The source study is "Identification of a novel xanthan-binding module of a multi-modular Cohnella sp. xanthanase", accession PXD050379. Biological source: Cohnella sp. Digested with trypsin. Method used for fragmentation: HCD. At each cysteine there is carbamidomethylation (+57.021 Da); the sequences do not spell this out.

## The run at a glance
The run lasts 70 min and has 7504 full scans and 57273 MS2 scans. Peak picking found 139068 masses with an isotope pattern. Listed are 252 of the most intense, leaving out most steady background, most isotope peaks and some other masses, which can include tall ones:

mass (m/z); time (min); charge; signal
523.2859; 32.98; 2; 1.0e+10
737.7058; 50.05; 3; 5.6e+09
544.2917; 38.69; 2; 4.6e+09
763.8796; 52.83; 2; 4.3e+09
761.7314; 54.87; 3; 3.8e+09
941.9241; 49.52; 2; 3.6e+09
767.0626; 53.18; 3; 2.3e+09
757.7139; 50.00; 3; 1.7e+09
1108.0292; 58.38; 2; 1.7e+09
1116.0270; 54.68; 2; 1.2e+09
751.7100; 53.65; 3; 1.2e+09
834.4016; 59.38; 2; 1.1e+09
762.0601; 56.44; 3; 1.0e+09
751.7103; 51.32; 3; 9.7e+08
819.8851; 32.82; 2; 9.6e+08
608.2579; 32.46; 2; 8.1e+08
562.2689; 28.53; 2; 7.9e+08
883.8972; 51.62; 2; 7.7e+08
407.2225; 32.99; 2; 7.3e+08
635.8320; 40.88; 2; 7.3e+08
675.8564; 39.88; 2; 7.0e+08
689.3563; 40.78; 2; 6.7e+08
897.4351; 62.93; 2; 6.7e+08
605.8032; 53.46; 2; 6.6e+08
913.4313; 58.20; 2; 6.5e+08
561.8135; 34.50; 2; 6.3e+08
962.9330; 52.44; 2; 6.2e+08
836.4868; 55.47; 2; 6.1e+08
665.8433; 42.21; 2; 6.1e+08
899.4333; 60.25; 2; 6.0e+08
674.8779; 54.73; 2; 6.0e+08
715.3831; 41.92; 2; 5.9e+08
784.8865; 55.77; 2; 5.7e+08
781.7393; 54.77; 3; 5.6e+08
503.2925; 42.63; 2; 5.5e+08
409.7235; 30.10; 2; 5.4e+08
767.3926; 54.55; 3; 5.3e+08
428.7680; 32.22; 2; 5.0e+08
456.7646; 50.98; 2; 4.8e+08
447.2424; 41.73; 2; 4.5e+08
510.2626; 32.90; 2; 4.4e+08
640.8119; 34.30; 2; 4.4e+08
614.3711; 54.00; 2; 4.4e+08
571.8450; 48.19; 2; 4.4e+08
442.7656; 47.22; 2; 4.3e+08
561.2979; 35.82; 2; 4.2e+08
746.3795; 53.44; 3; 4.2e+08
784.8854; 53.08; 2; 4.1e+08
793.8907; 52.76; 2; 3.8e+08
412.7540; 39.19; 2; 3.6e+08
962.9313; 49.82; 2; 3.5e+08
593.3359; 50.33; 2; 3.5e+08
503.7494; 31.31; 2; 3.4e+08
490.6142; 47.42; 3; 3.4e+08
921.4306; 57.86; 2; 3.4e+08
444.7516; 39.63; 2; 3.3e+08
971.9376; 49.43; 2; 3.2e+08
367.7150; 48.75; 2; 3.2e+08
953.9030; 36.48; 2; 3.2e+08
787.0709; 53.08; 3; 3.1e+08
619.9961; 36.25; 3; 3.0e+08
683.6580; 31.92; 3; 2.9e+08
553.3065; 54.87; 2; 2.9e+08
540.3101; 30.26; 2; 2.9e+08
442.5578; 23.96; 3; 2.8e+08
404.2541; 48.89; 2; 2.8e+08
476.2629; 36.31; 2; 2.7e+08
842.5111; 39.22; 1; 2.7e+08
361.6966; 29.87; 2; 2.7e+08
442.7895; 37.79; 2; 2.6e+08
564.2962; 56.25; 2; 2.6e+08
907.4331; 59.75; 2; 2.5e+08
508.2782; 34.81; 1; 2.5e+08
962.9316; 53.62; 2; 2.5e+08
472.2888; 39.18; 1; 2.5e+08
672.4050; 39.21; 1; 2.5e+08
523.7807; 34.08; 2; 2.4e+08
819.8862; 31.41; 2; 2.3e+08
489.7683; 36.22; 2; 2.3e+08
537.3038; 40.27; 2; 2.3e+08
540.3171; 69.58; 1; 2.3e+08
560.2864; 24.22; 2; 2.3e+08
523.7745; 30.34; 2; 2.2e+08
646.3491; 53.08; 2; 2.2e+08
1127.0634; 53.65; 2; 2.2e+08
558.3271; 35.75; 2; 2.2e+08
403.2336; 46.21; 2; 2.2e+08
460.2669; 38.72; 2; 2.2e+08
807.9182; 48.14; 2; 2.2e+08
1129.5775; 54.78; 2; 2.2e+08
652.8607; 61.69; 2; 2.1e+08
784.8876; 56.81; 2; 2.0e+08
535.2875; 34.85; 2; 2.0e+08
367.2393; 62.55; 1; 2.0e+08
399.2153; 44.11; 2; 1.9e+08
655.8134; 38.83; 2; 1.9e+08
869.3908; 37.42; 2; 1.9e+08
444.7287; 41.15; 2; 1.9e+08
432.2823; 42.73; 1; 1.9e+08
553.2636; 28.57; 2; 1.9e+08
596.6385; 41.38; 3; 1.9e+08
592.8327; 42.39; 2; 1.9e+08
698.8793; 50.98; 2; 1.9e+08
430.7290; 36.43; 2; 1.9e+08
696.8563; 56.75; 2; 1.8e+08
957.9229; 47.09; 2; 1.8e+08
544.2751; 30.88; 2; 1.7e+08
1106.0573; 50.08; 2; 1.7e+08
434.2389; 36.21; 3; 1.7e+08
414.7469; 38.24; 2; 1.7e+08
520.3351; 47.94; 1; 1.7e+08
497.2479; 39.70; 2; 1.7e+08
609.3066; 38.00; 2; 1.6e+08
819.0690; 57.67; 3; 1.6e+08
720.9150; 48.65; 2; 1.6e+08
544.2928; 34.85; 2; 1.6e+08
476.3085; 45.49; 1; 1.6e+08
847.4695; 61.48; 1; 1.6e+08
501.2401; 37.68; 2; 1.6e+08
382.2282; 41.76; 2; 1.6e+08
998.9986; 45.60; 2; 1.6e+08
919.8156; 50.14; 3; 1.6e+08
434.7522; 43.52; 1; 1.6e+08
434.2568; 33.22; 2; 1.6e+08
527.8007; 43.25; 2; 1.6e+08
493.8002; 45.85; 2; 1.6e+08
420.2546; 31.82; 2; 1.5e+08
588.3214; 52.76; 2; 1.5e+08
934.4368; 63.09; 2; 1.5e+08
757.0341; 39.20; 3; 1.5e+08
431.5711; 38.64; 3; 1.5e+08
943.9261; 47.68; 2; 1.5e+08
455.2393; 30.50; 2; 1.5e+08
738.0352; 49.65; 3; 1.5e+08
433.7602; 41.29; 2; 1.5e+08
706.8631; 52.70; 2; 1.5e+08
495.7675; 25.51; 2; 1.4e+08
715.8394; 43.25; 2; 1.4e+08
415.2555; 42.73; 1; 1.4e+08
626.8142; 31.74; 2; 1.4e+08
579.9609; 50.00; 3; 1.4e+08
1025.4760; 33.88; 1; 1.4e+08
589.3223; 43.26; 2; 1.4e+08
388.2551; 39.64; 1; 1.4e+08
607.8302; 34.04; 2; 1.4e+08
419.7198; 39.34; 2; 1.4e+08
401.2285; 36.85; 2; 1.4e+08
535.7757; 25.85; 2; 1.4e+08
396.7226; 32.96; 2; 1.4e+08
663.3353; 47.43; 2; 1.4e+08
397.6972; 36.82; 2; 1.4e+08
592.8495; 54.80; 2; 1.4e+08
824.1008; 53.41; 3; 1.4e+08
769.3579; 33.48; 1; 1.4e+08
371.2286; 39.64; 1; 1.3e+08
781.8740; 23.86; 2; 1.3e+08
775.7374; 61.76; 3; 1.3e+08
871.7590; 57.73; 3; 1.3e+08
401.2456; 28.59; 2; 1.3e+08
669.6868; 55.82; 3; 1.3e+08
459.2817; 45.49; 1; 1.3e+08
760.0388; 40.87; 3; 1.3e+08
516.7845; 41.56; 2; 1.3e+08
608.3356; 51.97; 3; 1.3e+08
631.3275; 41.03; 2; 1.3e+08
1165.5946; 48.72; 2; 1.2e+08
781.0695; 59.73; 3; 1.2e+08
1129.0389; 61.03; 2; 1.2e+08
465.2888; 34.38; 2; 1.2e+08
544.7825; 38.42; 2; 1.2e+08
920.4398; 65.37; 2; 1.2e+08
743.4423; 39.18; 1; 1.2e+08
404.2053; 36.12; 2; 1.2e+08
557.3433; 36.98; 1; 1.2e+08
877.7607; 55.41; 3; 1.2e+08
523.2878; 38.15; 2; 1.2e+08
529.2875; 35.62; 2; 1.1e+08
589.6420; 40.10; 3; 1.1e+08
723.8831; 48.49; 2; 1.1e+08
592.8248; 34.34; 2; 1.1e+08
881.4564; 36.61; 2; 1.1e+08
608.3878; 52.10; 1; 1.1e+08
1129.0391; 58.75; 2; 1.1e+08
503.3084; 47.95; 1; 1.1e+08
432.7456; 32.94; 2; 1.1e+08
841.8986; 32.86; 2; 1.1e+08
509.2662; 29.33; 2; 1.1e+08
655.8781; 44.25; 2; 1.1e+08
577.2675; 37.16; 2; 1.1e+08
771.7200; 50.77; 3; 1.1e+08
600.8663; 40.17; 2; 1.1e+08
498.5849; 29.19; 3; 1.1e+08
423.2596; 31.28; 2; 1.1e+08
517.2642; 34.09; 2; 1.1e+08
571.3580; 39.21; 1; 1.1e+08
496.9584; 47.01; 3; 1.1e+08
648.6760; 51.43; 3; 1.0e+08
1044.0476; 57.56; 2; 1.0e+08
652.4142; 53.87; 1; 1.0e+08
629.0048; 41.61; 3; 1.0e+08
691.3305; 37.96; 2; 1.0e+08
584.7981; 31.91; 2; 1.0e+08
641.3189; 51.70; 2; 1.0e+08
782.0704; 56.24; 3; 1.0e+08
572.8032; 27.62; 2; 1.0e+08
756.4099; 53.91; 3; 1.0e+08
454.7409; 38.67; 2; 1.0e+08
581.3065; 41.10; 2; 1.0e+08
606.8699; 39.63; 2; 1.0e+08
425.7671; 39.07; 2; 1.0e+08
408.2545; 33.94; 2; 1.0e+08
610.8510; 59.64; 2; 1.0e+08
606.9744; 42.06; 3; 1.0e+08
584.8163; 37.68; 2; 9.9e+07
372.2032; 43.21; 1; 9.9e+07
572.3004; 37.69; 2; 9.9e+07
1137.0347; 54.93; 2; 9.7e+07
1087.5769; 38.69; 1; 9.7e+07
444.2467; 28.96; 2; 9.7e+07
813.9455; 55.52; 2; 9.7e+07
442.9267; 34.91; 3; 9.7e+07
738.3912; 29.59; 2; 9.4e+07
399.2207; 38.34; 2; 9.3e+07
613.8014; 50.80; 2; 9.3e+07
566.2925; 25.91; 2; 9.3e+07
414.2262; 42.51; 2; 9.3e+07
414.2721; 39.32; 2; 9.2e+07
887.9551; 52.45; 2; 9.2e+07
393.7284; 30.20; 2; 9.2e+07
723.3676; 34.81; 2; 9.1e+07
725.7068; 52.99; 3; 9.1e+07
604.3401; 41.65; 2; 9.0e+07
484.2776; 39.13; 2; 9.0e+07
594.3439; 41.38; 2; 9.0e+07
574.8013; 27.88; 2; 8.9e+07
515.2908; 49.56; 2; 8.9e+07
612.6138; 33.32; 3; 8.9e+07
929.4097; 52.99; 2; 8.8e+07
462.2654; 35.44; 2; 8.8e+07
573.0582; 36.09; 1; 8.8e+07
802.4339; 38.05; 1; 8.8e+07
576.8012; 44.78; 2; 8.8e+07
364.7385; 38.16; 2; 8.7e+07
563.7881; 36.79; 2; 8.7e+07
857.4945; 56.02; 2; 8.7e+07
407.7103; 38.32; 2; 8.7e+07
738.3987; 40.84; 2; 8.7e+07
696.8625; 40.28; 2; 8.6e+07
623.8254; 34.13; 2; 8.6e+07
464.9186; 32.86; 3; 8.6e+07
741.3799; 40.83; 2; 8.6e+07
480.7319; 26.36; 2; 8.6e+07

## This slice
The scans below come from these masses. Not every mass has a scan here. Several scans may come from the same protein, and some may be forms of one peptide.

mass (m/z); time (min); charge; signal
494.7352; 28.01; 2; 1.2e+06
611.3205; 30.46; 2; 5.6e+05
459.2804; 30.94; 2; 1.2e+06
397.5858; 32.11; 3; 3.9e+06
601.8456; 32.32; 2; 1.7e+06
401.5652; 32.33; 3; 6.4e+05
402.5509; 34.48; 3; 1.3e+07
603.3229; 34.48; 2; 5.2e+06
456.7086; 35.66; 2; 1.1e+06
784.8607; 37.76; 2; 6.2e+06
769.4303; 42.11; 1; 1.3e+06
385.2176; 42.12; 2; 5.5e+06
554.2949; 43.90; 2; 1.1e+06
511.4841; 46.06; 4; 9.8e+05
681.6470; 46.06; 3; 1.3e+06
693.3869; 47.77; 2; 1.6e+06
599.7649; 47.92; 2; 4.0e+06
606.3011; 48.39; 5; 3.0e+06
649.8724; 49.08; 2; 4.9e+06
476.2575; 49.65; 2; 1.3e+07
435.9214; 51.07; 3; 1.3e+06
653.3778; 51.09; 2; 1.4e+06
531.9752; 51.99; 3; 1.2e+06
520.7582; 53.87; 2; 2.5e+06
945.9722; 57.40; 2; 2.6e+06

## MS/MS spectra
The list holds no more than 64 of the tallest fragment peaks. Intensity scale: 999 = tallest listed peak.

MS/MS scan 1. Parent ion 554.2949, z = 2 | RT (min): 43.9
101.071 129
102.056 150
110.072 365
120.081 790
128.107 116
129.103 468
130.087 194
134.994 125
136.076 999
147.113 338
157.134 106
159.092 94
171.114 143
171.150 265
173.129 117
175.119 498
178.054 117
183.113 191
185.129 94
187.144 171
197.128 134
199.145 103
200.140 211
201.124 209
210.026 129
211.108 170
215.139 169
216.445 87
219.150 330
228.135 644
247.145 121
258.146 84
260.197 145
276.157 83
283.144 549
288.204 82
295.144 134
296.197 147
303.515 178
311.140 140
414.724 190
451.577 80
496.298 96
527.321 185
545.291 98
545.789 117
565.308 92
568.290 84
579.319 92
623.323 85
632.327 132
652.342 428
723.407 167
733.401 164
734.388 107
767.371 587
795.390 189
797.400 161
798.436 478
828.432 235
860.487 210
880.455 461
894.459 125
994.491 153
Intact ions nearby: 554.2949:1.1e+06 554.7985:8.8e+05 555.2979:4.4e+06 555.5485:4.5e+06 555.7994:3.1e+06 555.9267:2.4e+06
Explained peaks: 175.119 y1 | 288.204 y2 | 565.308 y4 | 652.342 y5 | 767.371 y6 | 880.455 y7 | 994.491 y8 | 228.135 b2 | 211.108 b2-NH3 | 200.140 a2 | 545.291 p-H2O++ | 136.076 immonium Y | 545.789 p-H2O++ 13C
Call: LNIDSNYIR
Probability: 99%
Other possibilities: -
Source protein: Galactose-1-phosphate uridylyltransferase (galT, A0ABT6TL30, Cohnella hashimotonis)

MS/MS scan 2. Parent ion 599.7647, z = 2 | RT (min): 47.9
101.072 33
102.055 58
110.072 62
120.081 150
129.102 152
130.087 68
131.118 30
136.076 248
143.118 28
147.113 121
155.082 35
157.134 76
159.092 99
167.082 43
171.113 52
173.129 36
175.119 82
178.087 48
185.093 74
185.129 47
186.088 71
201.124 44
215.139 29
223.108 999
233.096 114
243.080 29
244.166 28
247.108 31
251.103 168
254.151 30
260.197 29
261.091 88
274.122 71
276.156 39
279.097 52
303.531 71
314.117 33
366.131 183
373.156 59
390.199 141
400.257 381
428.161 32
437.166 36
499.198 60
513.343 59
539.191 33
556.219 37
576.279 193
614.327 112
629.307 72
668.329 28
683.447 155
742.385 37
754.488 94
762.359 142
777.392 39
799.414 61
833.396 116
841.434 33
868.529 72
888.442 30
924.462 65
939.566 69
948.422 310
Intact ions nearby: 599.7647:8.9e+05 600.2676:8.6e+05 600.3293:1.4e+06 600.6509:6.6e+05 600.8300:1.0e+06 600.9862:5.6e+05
Explained peaks: 147.113 y1 | 276.156 y2 | 390.199 y3 | 576.279 y4 | 762.359 y5 | 833.396 y6 | 948.422 y7 | 251.103 b2 | 366.131 b3 | 437.166 b4 | 129.102 y1-H2O | 130.087 y1-NH3 | 233.096 b2-H2O | 223.108 a2 | 279.097 YD internal | 102.055 immonium E | 136.076 immonium Y | 159.092 immonium W
Call: SYDAWWNEK
Probability: 99%
Other possibilities: -
Source protein: Cytochrome c oxidase subunit 1 (ctaD, A0ABT6TQA1, Cohnella hashimotonis)

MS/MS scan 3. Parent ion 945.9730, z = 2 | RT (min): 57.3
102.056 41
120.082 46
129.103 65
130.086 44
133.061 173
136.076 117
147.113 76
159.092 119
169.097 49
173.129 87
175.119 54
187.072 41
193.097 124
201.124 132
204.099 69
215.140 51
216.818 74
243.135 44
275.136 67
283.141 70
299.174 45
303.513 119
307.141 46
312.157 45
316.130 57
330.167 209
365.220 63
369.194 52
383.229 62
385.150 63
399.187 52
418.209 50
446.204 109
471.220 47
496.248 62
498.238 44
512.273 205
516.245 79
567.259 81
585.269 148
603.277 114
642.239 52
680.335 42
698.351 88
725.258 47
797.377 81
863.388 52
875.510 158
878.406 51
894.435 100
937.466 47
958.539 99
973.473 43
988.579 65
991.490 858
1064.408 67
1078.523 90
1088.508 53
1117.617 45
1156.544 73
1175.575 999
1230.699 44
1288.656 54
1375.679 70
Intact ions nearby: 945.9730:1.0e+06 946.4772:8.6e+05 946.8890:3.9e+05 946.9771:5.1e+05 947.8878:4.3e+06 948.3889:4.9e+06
Explained peaks: 147.113 y1 | 797.377 y6 | 894.435 y7 | 991.490 y8 | 496.248 y8++ | 1078.523 y9 | 1175.575 y10 | 1288.656 y11 | 1375.679 y12 | 201.124 b2 | 330.167 b3 | 516.245 b4 | 603.277 b5 | 129.103 y1-H2O | 130.086 y1-NH3 | 973.473 y8-H2O | 312.157 b3-H2O | 498.238 b4-H2O | 585.269 b5-H2O | 698.351 b6-H2O | 173.129 a2 | 215.140 LE-CO internal | 243.135 LE internal | 316.130 EW internal | 102.056 immonium E | 120.082 immonium F | 136.076 immonium Y | 159.092 immonium W
Call: SLEWSIPSPPPEYNFK
Probability: 99%
Other possibilities: -
Source protein: Cytochrome c oxidase subunit 1 (ctaD, A0ABT6TQA1, Cohnella hashimotonis)

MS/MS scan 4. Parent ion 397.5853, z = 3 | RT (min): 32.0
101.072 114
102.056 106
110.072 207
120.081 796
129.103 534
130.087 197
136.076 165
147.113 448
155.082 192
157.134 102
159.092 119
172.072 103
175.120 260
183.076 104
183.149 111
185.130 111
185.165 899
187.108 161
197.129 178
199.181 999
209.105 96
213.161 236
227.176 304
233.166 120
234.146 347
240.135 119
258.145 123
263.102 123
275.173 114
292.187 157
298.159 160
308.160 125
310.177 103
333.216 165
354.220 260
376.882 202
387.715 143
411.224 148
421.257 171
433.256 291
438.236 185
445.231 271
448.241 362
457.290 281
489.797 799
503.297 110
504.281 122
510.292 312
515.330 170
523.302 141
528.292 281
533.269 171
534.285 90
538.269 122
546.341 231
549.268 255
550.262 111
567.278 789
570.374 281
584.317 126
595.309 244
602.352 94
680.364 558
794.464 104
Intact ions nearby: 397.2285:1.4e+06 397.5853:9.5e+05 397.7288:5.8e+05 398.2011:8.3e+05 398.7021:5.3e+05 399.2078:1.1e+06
Explained peaks: no assignments
Call: unknown

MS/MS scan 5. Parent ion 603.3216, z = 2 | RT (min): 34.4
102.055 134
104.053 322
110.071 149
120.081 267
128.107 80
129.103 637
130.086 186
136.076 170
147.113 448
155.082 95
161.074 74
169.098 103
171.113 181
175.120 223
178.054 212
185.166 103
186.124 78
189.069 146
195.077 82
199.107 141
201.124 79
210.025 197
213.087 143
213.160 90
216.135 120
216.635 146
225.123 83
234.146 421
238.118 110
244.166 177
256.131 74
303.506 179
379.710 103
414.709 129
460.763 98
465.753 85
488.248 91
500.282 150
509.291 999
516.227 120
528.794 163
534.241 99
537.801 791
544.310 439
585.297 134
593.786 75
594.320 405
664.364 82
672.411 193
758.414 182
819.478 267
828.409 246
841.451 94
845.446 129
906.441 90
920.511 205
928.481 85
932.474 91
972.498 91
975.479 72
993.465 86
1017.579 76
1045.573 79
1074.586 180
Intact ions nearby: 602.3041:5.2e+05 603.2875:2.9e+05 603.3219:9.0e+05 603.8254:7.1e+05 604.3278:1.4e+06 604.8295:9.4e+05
Explained peaks: 147.113 y1 | 234.146 y2 | 544.310 y5 | 672.411 y6 | 819.478 y7 | 920.511 y8 | 460.763 y8++ | 1017.579 y9 | 509.291 y9++ | 1074.586 y10 | 537.801 y10++ | 189.069 b2 | 534.241 b5 | 972.498 b9 | 129.103 y1-H2O | 130.086 y1-NH3 | 216.135 y2-H2O | 500.282 y9-H2O++ | 528.794 y10-H2O++ | 516.227 b5-H2O | 161.074 a2 | 594.320 p-H2O++ | 155.082 GP internal | 171.113 PT-CO internal | 199.107 PT internal | 238.118 GPT-H2O internal | 256.131 GPT internal | 104.053 immonium M | 120.081 immonium F
Call: MGPTFKPNVSK
Probability: 99%
Other possibilities: -
Source protein: Large ribosomal subunit protein bL34 (rpmH, A0A3D9KB49, Cohnella phaseoli)

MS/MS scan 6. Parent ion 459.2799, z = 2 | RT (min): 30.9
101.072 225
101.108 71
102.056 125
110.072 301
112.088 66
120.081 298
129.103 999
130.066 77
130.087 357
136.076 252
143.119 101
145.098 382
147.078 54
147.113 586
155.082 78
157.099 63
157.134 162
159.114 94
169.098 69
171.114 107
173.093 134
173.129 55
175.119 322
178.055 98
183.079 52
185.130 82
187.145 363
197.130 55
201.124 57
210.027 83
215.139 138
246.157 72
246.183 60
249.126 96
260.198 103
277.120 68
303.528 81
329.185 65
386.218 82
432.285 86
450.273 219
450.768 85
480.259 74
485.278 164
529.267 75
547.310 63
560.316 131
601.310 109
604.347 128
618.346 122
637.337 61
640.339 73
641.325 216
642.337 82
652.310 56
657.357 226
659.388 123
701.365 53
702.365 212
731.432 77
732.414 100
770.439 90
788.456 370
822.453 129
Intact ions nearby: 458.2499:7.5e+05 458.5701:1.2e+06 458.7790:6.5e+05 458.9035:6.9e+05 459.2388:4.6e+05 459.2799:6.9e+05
Explained peaks: no assignments
Call: no peptide assigned

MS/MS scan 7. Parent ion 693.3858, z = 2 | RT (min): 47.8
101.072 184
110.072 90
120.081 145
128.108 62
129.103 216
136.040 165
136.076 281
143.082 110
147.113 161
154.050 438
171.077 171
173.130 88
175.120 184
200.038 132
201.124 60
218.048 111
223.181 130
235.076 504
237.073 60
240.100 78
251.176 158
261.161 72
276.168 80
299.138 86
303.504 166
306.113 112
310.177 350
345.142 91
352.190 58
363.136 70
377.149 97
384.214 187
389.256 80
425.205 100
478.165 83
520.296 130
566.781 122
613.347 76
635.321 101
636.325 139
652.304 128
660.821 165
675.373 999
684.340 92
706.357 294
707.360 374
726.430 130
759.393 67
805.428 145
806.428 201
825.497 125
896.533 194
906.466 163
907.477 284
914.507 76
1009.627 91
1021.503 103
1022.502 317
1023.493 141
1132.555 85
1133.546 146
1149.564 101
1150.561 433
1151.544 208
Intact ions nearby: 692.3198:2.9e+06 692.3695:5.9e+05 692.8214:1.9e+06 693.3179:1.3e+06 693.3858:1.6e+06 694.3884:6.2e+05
Explained peaks: 175.120 y1 | 613.347 y5 | 726.430 y6 | 825.497 y7 | 896.533 y8 | 1009.627 y9 | 235.076 b2 | 306.113 b3 | 377.149 b4 | 171.077 b2-CH4SO | 101.072 immonium Q
Call: SM[Oxidation]AALAVIVNPQR
Probability: 90%
Other possibilities: -
Source protein: Glucokinase (KB449_27960, A0ABT6TPN1, Cohnella hashimotonis)

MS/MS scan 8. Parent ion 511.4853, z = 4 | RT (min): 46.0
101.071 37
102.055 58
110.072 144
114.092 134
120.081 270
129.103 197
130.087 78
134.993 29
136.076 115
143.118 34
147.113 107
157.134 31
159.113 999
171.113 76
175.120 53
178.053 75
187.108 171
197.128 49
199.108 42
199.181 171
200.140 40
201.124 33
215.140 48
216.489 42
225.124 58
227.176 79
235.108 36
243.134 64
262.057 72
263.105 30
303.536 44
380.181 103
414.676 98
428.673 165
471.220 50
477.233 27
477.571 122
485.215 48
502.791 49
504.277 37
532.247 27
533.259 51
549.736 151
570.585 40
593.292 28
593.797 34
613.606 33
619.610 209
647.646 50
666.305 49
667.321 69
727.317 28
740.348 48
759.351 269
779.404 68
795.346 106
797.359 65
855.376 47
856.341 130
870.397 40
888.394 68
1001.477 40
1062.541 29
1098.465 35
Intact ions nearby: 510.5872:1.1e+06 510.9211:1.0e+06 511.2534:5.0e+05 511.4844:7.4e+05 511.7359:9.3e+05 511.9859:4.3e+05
Explained peaks: 147.113 y1 | 533.259 y4 | 759.351 y6 | 380.181 y6++ | 888.394 y7 | 1001.477 y8 | 740.348 y12++ | 532.247 y13+++ | 855.376 y14++ | 570.585 y14+++ | 619.610 y15+++ | 187.108 b2 | 129.103 y1-H2O | 130.087 y1-NH3 | 870.397 y7-H2O | 159.113 a2 | 215.140 IE-CO internal | 225.124 IE-H2O internal | 235.108 FD-CO internal | 243.134 IE internal | 263.105 FD internal | 101.071 immonium Q | 102.055 immonium E | 110.072 immonium H | 120.081 immonium F
Call: SVFDDHGFHIEPEEQEK
Probability: 99%
Other possibilities: -
Source protein: Cytochrome c oxidase subunit 1 (ctaD, A0ABT6TQA1, Cohnella hashimotonis)

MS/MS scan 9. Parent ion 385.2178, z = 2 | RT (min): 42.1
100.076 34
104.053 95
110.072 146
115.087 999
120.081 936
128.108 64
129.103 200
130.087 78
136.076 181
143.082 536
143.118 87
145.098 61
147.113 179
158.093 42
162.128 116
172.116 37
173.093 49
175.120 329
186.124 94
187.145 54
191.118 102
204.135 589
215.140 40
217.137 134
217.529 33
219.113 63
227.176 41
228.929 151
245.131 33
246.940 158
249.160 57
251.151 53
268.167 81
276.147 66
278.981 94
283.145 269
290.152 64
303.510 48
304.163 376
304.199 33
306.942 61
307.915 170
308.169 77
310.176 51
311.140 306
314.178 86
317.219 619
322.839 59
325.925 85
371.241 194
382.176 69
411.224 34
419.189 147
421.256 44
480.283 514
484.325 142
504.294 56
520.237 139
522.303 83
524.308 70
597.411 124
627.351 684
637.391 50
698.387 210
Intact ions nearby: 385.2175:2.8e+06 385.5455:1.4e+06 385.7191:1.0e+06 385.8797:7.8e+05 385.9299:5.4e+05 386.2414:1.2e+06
Explained peaks: 147.113 y1 | 204.135 y2 | 317.219 y3 | 480.283 y4 | 627.351 y5 | 314.178 y5++ | 698.387 y6 | 143.082 b2 | 290.152 b3 | 129.103 y1-H2O | 130.087 y1-NH3 | 186.124 y2-H2O | 115.087 a2 | 191.118 AF-CO internal | 219.113 AF internal | 283.145 FY-CO internal | 311.140 FY internal | 382.176 AFY internal | 120.081 immonium F | 136.076 immonium Y
Call: AAFYLGK
Probability: 95%
Other possibilities: -
Source protein: Glucokinase (KB449_27960, A0ABT6TPN1, Cohnella hashimotonis)

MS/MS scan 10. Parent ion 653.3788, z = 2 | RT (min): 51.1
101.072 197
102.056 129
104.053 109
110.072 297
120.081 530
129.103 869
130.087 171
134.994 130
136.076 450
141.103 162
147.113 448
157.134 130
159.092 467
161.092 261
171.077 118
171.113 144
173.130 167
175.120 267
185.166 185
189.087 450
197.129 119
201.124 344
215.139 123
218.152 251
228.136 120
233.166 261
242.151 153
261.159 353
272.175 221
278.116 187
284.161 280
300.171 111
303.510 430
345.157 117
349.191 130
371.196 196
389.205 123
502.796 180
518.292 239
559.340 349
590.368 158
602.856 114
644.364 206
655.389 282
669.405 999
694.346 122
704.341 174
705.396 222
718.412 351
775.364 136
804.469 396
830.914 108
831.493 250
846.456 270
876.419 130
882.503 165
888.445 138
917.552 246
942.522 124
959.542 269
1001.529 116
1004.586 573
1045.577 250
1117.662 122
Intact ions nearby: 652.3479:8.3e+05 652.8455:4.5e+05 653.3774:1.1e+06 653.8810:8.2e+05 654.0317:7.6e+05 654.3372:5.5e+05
Explained peaks: 147.113 y1 | 218.152 y2 | 349.191 y3 | 590.368 y5 | 705.396 y6 | 804.469 y7 | 917.552 y8 | 1004.586 y9 | 502.796 y9++ | 1117.662 y10 | 559.340 y10++ | 602.856 y11++ | 189.087 b2 | 389.205 b4 | 129.103 y1-H2O | 130.087 y1-NH3 | 201.124 y2-NH3 | 171.077 b2-H2O | 284.161 b3-H2O | 371.196 b4-H2O | 161.092 a2 | 644.364 p-H2O++ | 104.053 immonium M
Call: TSLSLVDKIMAK
Probability: 99%
Other possibilities: -
Source protein: Glucokinase (KB449_27960, A0ABT6TPN1, Cohnella hashimotonis)

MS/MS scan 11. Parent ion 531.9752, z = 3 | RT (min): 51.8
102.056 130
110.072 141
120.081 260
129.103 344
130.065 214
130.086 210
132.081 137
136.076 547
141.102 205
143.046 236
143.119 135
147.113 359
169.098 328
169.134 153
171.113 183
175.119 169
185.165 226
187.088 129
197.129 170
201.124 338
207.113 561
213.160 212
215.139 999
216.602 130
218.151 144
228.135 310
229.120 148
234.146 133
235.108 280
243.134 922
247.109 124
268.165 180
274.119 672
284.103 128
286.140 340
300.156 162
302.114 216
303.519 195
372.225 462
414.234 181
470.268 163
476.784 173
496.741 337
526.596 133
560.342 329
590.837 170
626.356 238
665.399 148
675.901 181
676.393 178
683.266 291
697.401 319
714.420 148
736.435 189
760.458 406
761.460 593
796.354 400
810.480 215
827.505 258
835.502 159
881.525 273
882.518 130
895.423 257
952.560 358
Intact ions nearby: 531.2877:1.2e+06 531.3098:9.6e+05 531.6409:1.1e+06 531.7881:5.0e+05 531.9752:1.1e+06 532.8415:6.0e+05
Explained peaks: 147.113 y1 | 590.837 y10++ | 626.356 y11++ | 675.901 y12++ | 243.134 b2 | 129.103 y1-H2O | 130.086 y1-NH3 | 215.139 a2 | 102.056 immonium E | 110.072 immonium H
Call: LEVAVRSHDLLVNK isolated at M+1
Probability: 40%
Other possibilities: anything else, 60%
Source protein: Methionine synthase (metH, A0ABT6TFV4, Cohnella hashimotonis), if the peptide is right

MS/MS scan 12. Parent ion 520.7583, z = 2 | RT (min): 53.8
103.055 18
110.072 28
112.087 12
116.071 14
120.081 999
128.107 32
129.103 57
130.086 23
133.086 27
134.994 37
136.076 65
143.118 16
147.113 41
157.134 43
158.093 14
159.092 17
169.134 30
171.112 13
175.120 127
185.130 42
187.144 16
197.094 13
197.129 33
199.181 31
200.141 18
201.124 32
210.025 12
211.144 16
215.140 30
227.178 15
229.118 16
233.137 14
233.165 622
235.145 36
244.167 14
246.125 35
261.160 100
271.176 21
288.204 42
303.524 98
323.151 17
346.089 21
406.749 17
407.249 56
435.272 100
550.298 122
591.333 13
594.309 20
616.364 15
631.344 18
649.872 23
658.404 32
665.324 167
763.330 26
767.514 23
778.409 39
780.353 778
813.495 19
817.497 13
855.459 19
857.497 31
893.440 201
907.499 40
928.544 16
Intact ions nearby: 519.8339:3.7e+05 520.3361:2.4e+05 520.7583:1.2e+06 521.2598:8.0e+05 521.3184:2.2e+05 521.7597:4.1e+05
Explained peaks: 175.120 y1 | 288.204 y2 | 435.272 y3 | 550.298 y4 | 665.324 y5 | 780.353 y6 | 893.440 y7 | 261.160 b2 | 158.093 y1-NH3 | 271.176 y2-NH3 | 763.330 y6-NH3 | 233.165 a2 | 201.124 LD-CO internal | 229.118 LD internal | 346.089 DDD internal | 112.087 immonium R-NH3 | 120.081 immonium F
Call: FLDDDFLR
Probability: 99%
Other possibilities: -
Source protein: Aldolase catalytic domain-containing protein (KB449_06480, A0ABT6TCN5, Cohnella hashimotonis)

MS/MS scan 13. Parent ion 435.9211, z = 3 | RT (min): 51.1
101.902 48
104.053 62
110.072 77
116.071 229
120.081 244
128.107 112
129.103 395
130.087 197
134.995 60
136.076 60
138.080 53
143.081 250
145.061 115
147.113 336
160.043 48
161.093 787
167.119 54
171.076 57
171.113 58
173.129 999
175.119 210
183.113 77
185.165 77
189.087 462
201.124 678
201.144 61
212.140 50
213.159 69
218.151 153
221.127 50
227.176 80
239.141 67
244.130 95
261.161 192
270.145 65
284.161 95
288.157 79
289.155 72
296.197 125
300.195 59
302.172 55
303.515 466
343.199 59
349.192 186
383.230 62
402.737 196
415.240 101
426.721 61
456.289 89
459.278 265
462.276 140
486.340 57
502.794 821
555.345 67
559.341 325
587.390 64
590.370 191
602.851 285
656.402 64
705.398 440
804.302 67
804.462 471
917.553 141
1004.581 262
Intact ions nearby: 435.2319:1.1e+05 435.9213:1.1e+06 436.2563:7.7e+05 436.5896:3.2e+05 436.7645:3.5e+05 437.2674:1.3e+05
Same neutral mass as scan 10, in a different charge state and at about the same time. The peaks in common include that scan's y5, y6, y7, y8, y9, y9++, y10++ and y11++.
Explained peaks: 147.113 y1 | 218.151 y2 | 349.192 y3 | 462.276 y4 | 590.370 y5 | 705.398 y6 | 804.462 y7 | 402.737 y7++ | 917.553 y8 | 459.278 y8++ | 1004.581 y9 | 502.794 y9++ | 559.341 y10++ | 602.851 y11++ | 189.087 b2 | 302.172 b3 | 129.103 y1-H2O | 130.087 y1-NH3 | 201.124 y2-NH3 | 171.076 b2-H2O | 284.161 b3-H2O | 161.093 a2 | 185.165 LV-CO internal | 213.159 LV internal | 244.130 DK internal | 270.145 SLS-H2O internal | 288.157 SLS internal | 300.195 SLV internal | 343.199 VDK internal | 104.053 immonium M
Call: TSLSLVDKIMAK
Probability: 99%
Other possibilities: -
Source protein: Glucokinase (KB449_27960, A0ABT6TPN1, Cohnella hashimotonis)

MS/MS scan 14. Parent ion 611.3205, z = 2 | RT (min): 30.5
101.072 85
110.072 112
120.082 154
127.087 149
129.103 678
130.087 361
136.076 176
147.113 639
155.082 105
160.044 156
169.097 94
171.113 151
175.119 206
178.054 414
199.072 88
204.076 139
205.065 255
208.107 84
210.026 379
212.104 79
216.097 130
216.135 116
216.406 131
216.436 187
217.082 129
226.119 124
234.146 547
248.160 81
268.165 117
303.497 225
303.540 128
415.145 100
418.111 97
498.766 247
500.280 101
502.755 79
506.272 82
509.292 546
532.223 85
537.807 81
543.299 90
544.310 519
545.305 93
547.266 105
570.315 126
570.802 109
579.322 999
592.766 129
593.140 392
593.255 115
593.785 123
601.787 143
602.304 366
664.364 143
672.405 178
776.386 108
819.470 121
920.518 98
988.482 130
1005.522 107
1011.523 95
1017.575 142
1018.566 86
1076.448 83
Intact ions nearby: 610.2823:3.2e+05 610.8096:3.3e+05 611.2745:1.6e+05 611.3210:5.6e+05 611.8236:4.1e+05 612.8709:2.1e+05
Against scan 5, this peptide measures about 16.00 Da heavier. Shared peaks include that scan's y2, y5, y6, y7, y8, y9, y9++ and y10++. Shifted by that mass: that scan's b2 to 205.065.
Explained peaks: 147.113 y1 | 234.146 y2 | 544.310 y5 | 672.405 y6 | 819.470 y7 | 920.518 y8 | 1017.575 y9 | 509.292 y9++ | 537.807 y10++ | 205.065 b2 | 129.103 y1-H2O | 130.087 y1-NH3 | 216.135 y2-H2O | 500.280 y9-H2O++ | 532.223 b5-H2O | 1011.523 b10-CH4SO | 579.322 p-CH4SO++ | 120.082 immonium F
Call: M[Oxidation]GPTFKPNVSK
Probability: 99%
Other possibilities: -
Source protein: Large ribosomal subunit protein bL34 (rpmH, A0A3D9KB49, Cohnella phaseoli)

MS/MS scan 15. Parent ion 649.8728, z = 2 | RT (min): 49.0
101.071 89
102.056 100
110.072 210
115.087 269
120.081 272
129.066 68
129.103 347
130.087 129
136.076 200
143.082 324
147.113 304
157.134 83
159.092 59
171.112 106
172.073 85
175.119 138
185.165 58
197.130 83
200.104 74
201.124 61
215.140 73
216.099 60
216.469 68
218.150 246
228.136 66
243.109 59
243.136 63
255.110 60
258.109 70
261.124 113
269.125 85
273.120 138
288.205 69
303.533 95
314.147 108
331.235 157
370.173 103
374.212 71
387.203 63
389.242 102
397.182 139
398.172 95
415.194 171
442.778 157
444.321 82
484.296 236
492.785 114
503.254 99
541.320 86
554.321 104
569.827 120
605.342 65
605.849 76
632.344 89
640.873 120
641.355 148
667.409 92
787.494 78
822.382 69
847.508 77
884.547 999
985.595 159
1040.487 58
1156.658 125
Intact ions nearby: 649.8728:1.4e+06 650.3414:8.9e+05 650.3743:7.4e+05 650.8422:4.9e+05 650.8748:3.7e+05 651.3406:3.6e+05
Explained peaks: 147.113 y1 | 218.150 y2 | 331.235 y3 | 444.321 y4 | 787.494 y7 | 884.547 y8 | 442.778 y8++ | 985.595 y9 | 1156.658 y11 | 143.082 b2 | 200.104 b3 | 314.147 b4 | 415.194 b5 | 129.103 y1-H2O | 130.087 y1-NH3 | 201.124 y2-NH3 | 484.296 y9-H2O++ | 541.320 y10-H2O++ | 569.827 y11-H2O++ | 605.342 y12-H2O++ | 397.182 b5-H2O | 398.172 b5-NH3 | 115.087 a2 | 387.203 a5 | 641.355 p-NH3++ | 101.071 AG-CO internal | 129.066 AG internal | 172.073 GN internal | 215.140 EL-CO internal | 216.099 NT internal | 243.109 AGN internal | 243.136 EL internal | 255.110 GNT-H2O internal | 273.120 GNT internal | 370.173 GNTP internal | 554.321 PTELL internal | 667.409 PTELLL internal | 102.056 immonium E | 605.849 y12-H2O++ 13C
Call: AAGNTPTELLLAK
Probability: 99%
Other possibilities: -
Source protein: Aldolase catalytic domain-containing protein (KB449_06480, A0ABT6TCN5, Cohnella hashimotonis)

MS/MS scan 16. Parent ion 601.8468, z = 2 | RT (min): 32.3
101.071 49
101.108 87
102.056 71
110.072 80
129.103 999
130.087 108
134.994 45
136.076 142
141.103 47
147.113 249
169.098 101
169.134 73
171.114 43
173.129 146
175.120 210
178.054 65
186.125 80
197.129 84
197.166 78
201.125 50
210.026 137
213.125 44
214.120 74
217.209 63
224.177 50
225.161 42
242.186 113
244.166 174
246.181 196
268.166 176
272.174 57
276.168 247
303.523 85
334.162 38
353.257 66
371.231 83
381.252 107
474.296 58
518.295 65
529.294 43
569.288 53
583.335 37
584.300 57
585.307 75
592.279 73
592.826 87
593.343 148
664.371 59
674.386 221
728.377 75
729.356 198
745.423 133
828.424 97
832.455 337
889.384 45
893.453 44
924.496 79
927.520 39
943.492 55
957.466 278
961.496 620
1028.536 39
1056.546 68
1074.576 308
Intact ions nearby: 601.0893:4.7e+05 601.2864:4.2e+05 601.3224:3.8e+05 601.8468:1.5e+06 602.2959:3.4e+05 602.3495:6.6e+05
Explained peaks: 175.120 y1 | 276.168 y2 | 518.295 y4 | 674.386 y6 | 745.423 y7 | 832.455 y8 | 961.496 y9 | 1074.576 y10 | 242.186 b2 | 371.231 b3 | 529.294 b5 | 927.520 b9 | 943.492 y9-H2O | 224.177 b2-H2O | 225.161 b2-NH3 | 569.288 b6-NH3 | 101.108 a1 | 102.056 immonium E
Call: KLESAGVIETR
Probability: 90%
Other possibilities: -
Source protein: Global transcriptional regulator CodY (codY, A0ABT6THA8, Cohnella hashimotonis)

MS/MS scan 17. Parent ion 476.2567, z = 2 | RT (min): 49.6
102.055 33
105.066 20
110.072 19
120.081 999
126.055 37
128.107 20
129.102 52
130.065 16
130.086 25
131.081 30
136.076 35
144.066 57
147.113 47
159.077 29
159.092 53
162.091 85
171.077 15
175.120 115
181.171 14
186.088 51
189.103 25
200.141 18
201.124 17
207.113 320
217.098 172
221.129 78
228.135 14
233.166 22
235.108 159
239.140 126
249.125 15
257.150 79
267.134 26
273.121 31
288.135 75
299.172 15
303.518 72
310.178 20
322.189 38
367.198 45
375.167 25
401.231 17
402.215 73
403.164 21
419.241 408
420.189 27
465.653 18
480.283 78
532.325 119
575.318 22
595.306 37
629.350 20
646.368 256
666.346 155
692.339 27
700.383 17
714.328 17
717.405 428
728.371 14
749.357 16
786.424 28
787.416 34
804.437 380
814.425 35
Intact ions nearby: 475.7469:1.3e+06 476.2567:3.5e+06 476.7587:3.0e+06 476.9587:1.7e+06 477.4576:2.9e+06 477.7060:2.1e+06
Explained peaks: 175.120 y1 | 322.189 y2 | 419.241 y3 | 532.325 y4 | 646.368 y5 | 717.405 y6 | 804.437 y7 | 235.108 b2 | 420.189 b4 | 401.231 y3-H2O | 402.215 y3-NH3 | 700.383 y6-NH3 | 786.424 y7-H2O | 787.416 y7-NH3 | 217.098 b2-H2O | 288.135 b3-H2O | 403.164 b4-NH3 | 207.113 a2 | 131.081 SA-CO internal | 159.077 SA internal | 186.088 AN internal | 200.141 NL-CO internal | 228.135 NL internal | 273.121 SAN internal | 299.172 ANL internal | 120.081 immonium F
Call: FSANLPFR
Probability: 99%
Other possibilities: -
Source protein: Glucokinase (KB449_27960, A0ABT6TPN1, Cohnella hashimotonis)

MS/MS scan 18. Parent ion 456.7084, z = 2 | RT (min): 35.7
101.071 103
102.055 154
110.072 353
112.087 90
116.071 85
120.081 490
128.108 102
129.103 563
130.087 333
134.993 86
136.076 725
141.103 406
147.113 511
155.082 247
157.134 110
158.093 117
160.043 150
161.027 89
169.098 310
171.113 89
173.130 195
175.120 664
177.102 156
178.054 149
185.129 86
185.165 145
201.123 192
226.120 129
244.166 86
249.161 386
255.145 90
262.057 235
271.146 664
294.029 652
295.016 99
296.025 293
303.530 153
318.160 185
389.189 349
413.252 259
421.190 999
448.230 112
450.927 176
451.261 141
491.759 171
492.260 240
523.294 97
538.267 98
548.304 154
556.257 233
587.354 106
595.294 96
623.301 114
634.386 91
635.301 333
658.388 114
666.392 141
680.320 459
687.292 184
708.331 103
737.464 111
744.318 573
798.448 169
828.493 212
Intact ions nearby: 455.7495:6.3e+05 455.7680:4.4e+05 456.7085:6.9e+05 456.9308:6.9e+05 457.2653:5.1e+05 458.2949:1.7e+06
Explained peaks: 175.120 y1 | 556.257 y4 | 687.292 y5 | 744.318 y6 | 421.190 y7++ | 169.098 b2 | 226.120 b3 | 158.093 y1-NH3 | 492.260 y4-CH4SO | 623.301 y5-CH4SO | 680.320 y6-CH4SO | 389.189 y7-CH4SO++ | 141.103 a2 | 112.087 immonium R-NH3 | 120.081 immonium F
Call: APGMSFM[Oxidation]R
Probability: 80%
Other possibilities: anything else, 20%
Source protein: Cytochrome c oxidase subunit 1 (ctaD, A0ABT6TQA1, Cohnella hashimotonis), if the peptide is right

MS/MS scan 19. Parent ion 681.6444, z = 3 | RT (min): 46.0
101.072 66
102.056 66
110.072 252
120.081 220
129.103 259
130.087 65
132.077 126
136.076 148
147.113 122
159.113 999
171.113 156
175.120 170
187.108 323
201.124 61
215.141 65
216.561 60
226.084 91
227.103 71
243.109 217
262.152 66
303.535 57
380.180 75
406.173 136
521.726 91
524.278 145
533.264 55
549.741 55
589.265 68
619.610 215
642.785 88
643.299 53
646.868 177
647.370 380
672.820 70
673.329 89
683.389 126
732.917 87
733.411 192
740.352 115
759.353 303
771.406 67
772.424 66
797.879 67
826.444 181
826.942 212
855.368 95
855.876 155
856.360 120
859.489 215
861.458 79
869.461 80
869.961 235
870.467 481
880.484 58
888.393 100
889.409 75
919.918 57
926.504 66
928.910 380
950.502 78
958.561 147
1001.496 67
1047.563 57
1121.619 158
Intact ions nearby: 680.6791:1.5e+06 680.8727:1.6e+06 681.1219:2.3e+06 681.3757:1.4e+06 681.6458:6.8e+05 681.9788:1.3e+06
Same neutral mass as scan 8, at another charge and at about the same time. The peaks in common include scan 8's y4, y6, y6++, y7, y8, y12++, y14++ and y15+++.
Explained peaks: 147.113 y1 | 533.264 y4 | 759.353 y6 | 380.180 y6++ | 888.393 y7 | 1001.496 y8 | 643.299 y10++ | 740.352 y12++ | 855.368 y14++ | 928.910 y15++ | 619.610 y15+++ | 187.108 b2 | 521.726 b9++ | 642.785 b11++ | 129.103 y1-H2O | 130.087 y1-NH3 | 919.918 y15-H2O++ | 159.113 a2 | 101.072 immonium Q | 102.056 immonium E | 110.072 immonium H | 120.081 immonium F | 855.876 y14++ 13C
Call: SVFDDHGFHIEPEEQEK
Probability: 99%
Other possibilities: -
Source protein: Cytochrome c oxidase subunit 1 (ctaD, A0ABT6TQA1, Cohnella hashimotonis)

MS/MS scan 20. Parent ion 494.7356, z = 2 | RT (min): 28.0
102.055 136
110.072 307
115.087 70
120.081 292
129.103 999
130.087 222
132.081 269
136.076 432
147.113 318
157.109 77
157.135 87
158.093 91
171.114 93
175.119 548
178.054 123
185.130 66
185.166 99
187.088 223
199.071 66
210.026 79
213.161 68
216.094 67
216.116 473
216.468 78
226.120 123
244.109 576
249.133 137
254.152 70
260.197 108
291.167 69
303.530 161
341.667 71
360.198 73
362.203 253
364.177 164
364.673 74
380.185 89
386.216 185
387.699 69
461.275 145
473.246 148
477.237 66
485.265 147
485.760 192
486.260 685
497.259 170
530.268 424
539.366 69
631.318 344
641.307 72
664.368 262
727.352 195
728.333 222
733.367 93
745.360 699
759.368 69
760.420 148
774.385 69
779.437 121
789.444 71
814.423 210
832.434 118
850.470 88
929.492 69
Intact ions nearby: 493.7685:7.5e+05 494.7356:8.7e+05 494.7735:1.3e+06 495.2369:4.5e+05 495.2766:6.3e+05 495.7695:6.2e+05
Explained peaks: 175.119 y1 | 386.216 y3 | 473.246 y4 | 530.268 y5 | 631.318 y6 | 745.360 y7 | 244.109 b2 | 157.109 y1-H2O | 158.093 y1-NH3 | 727.352 y7-H2O | 728.333 y7-NH3 | 364.177 y7-H2O++ | 364.673 y7-NH3++ | 216.116 a2
Call: GWNTGSPNR
Probability: 98%
Other possibilities: -
Source protein: Endo-1,4-beta-xylanase (KB449_22860, A0ABT6TLS2, Cohnella hashimotonis)

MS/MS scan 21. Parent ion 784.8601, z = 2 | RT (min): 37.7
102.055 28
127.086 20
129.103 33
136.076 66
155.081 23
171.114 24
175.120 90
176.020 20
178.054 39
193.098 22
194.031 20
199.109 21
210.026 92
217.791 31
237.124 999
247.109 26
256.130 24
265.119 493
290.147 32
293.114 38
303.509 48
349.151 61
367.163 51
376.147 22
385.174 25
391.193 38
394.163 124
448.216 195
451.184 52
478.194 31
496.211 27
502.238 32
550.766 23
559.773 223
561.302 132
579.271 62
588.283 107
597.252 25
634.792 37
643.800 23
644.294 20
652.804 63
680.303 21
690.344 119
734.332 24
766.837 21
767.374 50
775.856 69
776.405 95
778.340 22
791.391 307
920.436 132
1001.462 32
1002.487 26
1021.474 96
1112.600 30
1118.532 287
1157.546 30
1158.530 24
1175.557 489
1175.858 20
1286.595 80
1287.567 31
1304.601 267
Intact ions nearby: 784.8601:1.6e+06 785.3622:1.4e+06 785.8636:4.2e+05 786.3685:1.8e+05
Explained peaks: 175.120 y1 | 290.147 y2 | 391.193 y3 | 448.216 y4 | 561.302 y5 | 690.344 y6 | 791.391 y7 | 920.436 y8 | 1021.474 y9 | 1118.532 y10 | 559.773 y10++ | 1175.557 y11 | 588.283 y11++ | 1304.601 y12 | 652.804 y12++ | 734.332 y13++ | 265.119 b2 | 394.163 b3 | 451.184 b4 | 502.238 y9-H2O++ | 550.766 y10-H2O++ | 1157.546 y11-H2O | 1158.530 y11-NH3 | 1286.595 y12-H2O | 1287.567 y12-NH3 | 643.800 y12-H2O++ | 644.294 y12-NH3++ | 247.109 b2-H2O | 376.147 b3-H2O | 237.124 a2 | 775.856 p-H2O++ | 127.086 GP-CO internal | 155.081 GP internal | 171.114 LG internal | 199.109 PT internal | 256.130 GPT internal | 293.114 YE internal | 385.174 EGPT internal | 102.055 immonium E | 136.076 immonium Y
Call: TYEGPTETELGTDR
Probability: 99%
Other possibilities: -
Source protein: Glucokinase (KB449_27960, A0ABT6TPN1, Cohnella hashimotonis)

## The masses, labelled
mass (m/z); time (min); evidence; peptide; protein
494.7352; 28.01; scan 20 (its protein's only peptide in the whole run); GWNTGSPNR; Endo-1,4-beta-xylanase (A0ABT6TLS2) (rests on one peptide)
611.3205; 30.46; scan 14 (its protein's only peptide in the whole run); M[Oxidation]GPTFKPNVSK; rpmH (rests on one peptide)
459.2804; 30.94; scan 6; unknown; -
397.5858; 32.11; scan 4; unknown; -
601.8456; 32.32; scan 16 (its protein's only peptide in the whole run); KLESAGVIETR; codY (rests on one peptide)
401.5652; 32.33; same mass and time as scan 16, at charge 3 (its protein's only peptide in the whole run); KLESAGVIETR; codY (rests on one peptide)
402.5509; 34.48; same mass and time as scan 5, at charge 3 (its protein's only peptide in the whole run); MGPTFKPNVSK; rpmH (rests on one peptide)
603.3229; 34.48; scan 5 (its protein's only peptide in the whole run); MGPTFKPNVSK; rpmH (rests on one peptide)
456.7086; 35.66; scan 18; APGMSFM[Oxidation]R (uncertain); ctaD, if the peptide is right
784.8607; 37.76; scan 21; TYEGPTETELGTDR; Glucokinase (A0ABT6TPN1)
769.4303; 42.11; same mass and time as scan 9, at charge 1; AAFYLGK; Glucokinase (A0ABT6TPN1)
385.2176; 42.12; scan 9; AAFYLGK; Glucokinase (A0ABT6TPN1)
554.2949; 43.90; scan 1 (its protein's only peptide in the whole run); LNIDSNYIR; galT (rests on one peptide)
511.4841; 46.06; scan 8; SVFDDHGFHIEPEEQEK; ctaD
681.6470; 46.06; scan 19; SVFDDHGFHIEPEEQEK; ctaD
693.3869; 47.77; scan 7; SM[Oxidation]AALAVIVNPQR; Glucokinase (A0ABT6TPN1)
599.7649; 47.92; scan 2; SYDAWWNEK; ctaD
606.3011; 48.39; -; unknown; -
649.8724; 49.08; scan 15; AAGNTPTELLLAK; Aldolase catalytic domain-containing protein (A0ABT6TCN5)
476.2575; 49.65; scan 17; FSANLPFR; Glucokinase (A0ABT6TPN1)
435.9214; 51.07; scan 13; TSLSLVDKIMAK; Glucokinase (A0ABT6TPN1)
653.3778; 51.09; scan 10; TSLSLVDKIMAK; Glucokinase (A0ABT6TPN1)
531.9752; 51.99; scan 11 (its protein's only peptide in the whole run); LEVAVRSHDLLVNK isolated at M+1 (only a guess); metH, if the peptide is right (rests on one peptide)
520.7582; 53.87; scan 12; FLDDDFLR; Aldolase catalytic domain-containing protein (A0ABT6TCN5)
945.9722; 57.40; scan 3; SLEWSIPSPPPEYNFK; ctaD

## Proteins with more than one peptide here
- Scans 2, 3, 8 and 19: 3 peptides of Cytochrome c oxidase subunit 1 (ctaD, A0ABT6TQA1, Cohnella hashimotonis). These scans cover residues 489-504, 511-519 and 581-597 of its 601 residues. Scan 18 may belong here too.
- Scans 7, 9, 10, 13, 17 and 21: 5 peptides of Glucokinase (KB449_27960, A0ABT6TPN1, Cohnella hashimotonis). These scans cover residues 30-43, 86-93, 209-220 and 240-259 of its 316 residues.
- Scans 12 and 15: 2 peptides of Aldolase catalytic domain-containing protein (KB449_06480, A0ABT6TCN5, Cohnella hashimotonis). These scans cover residues 70-77 and 235-247 of its 322 residues.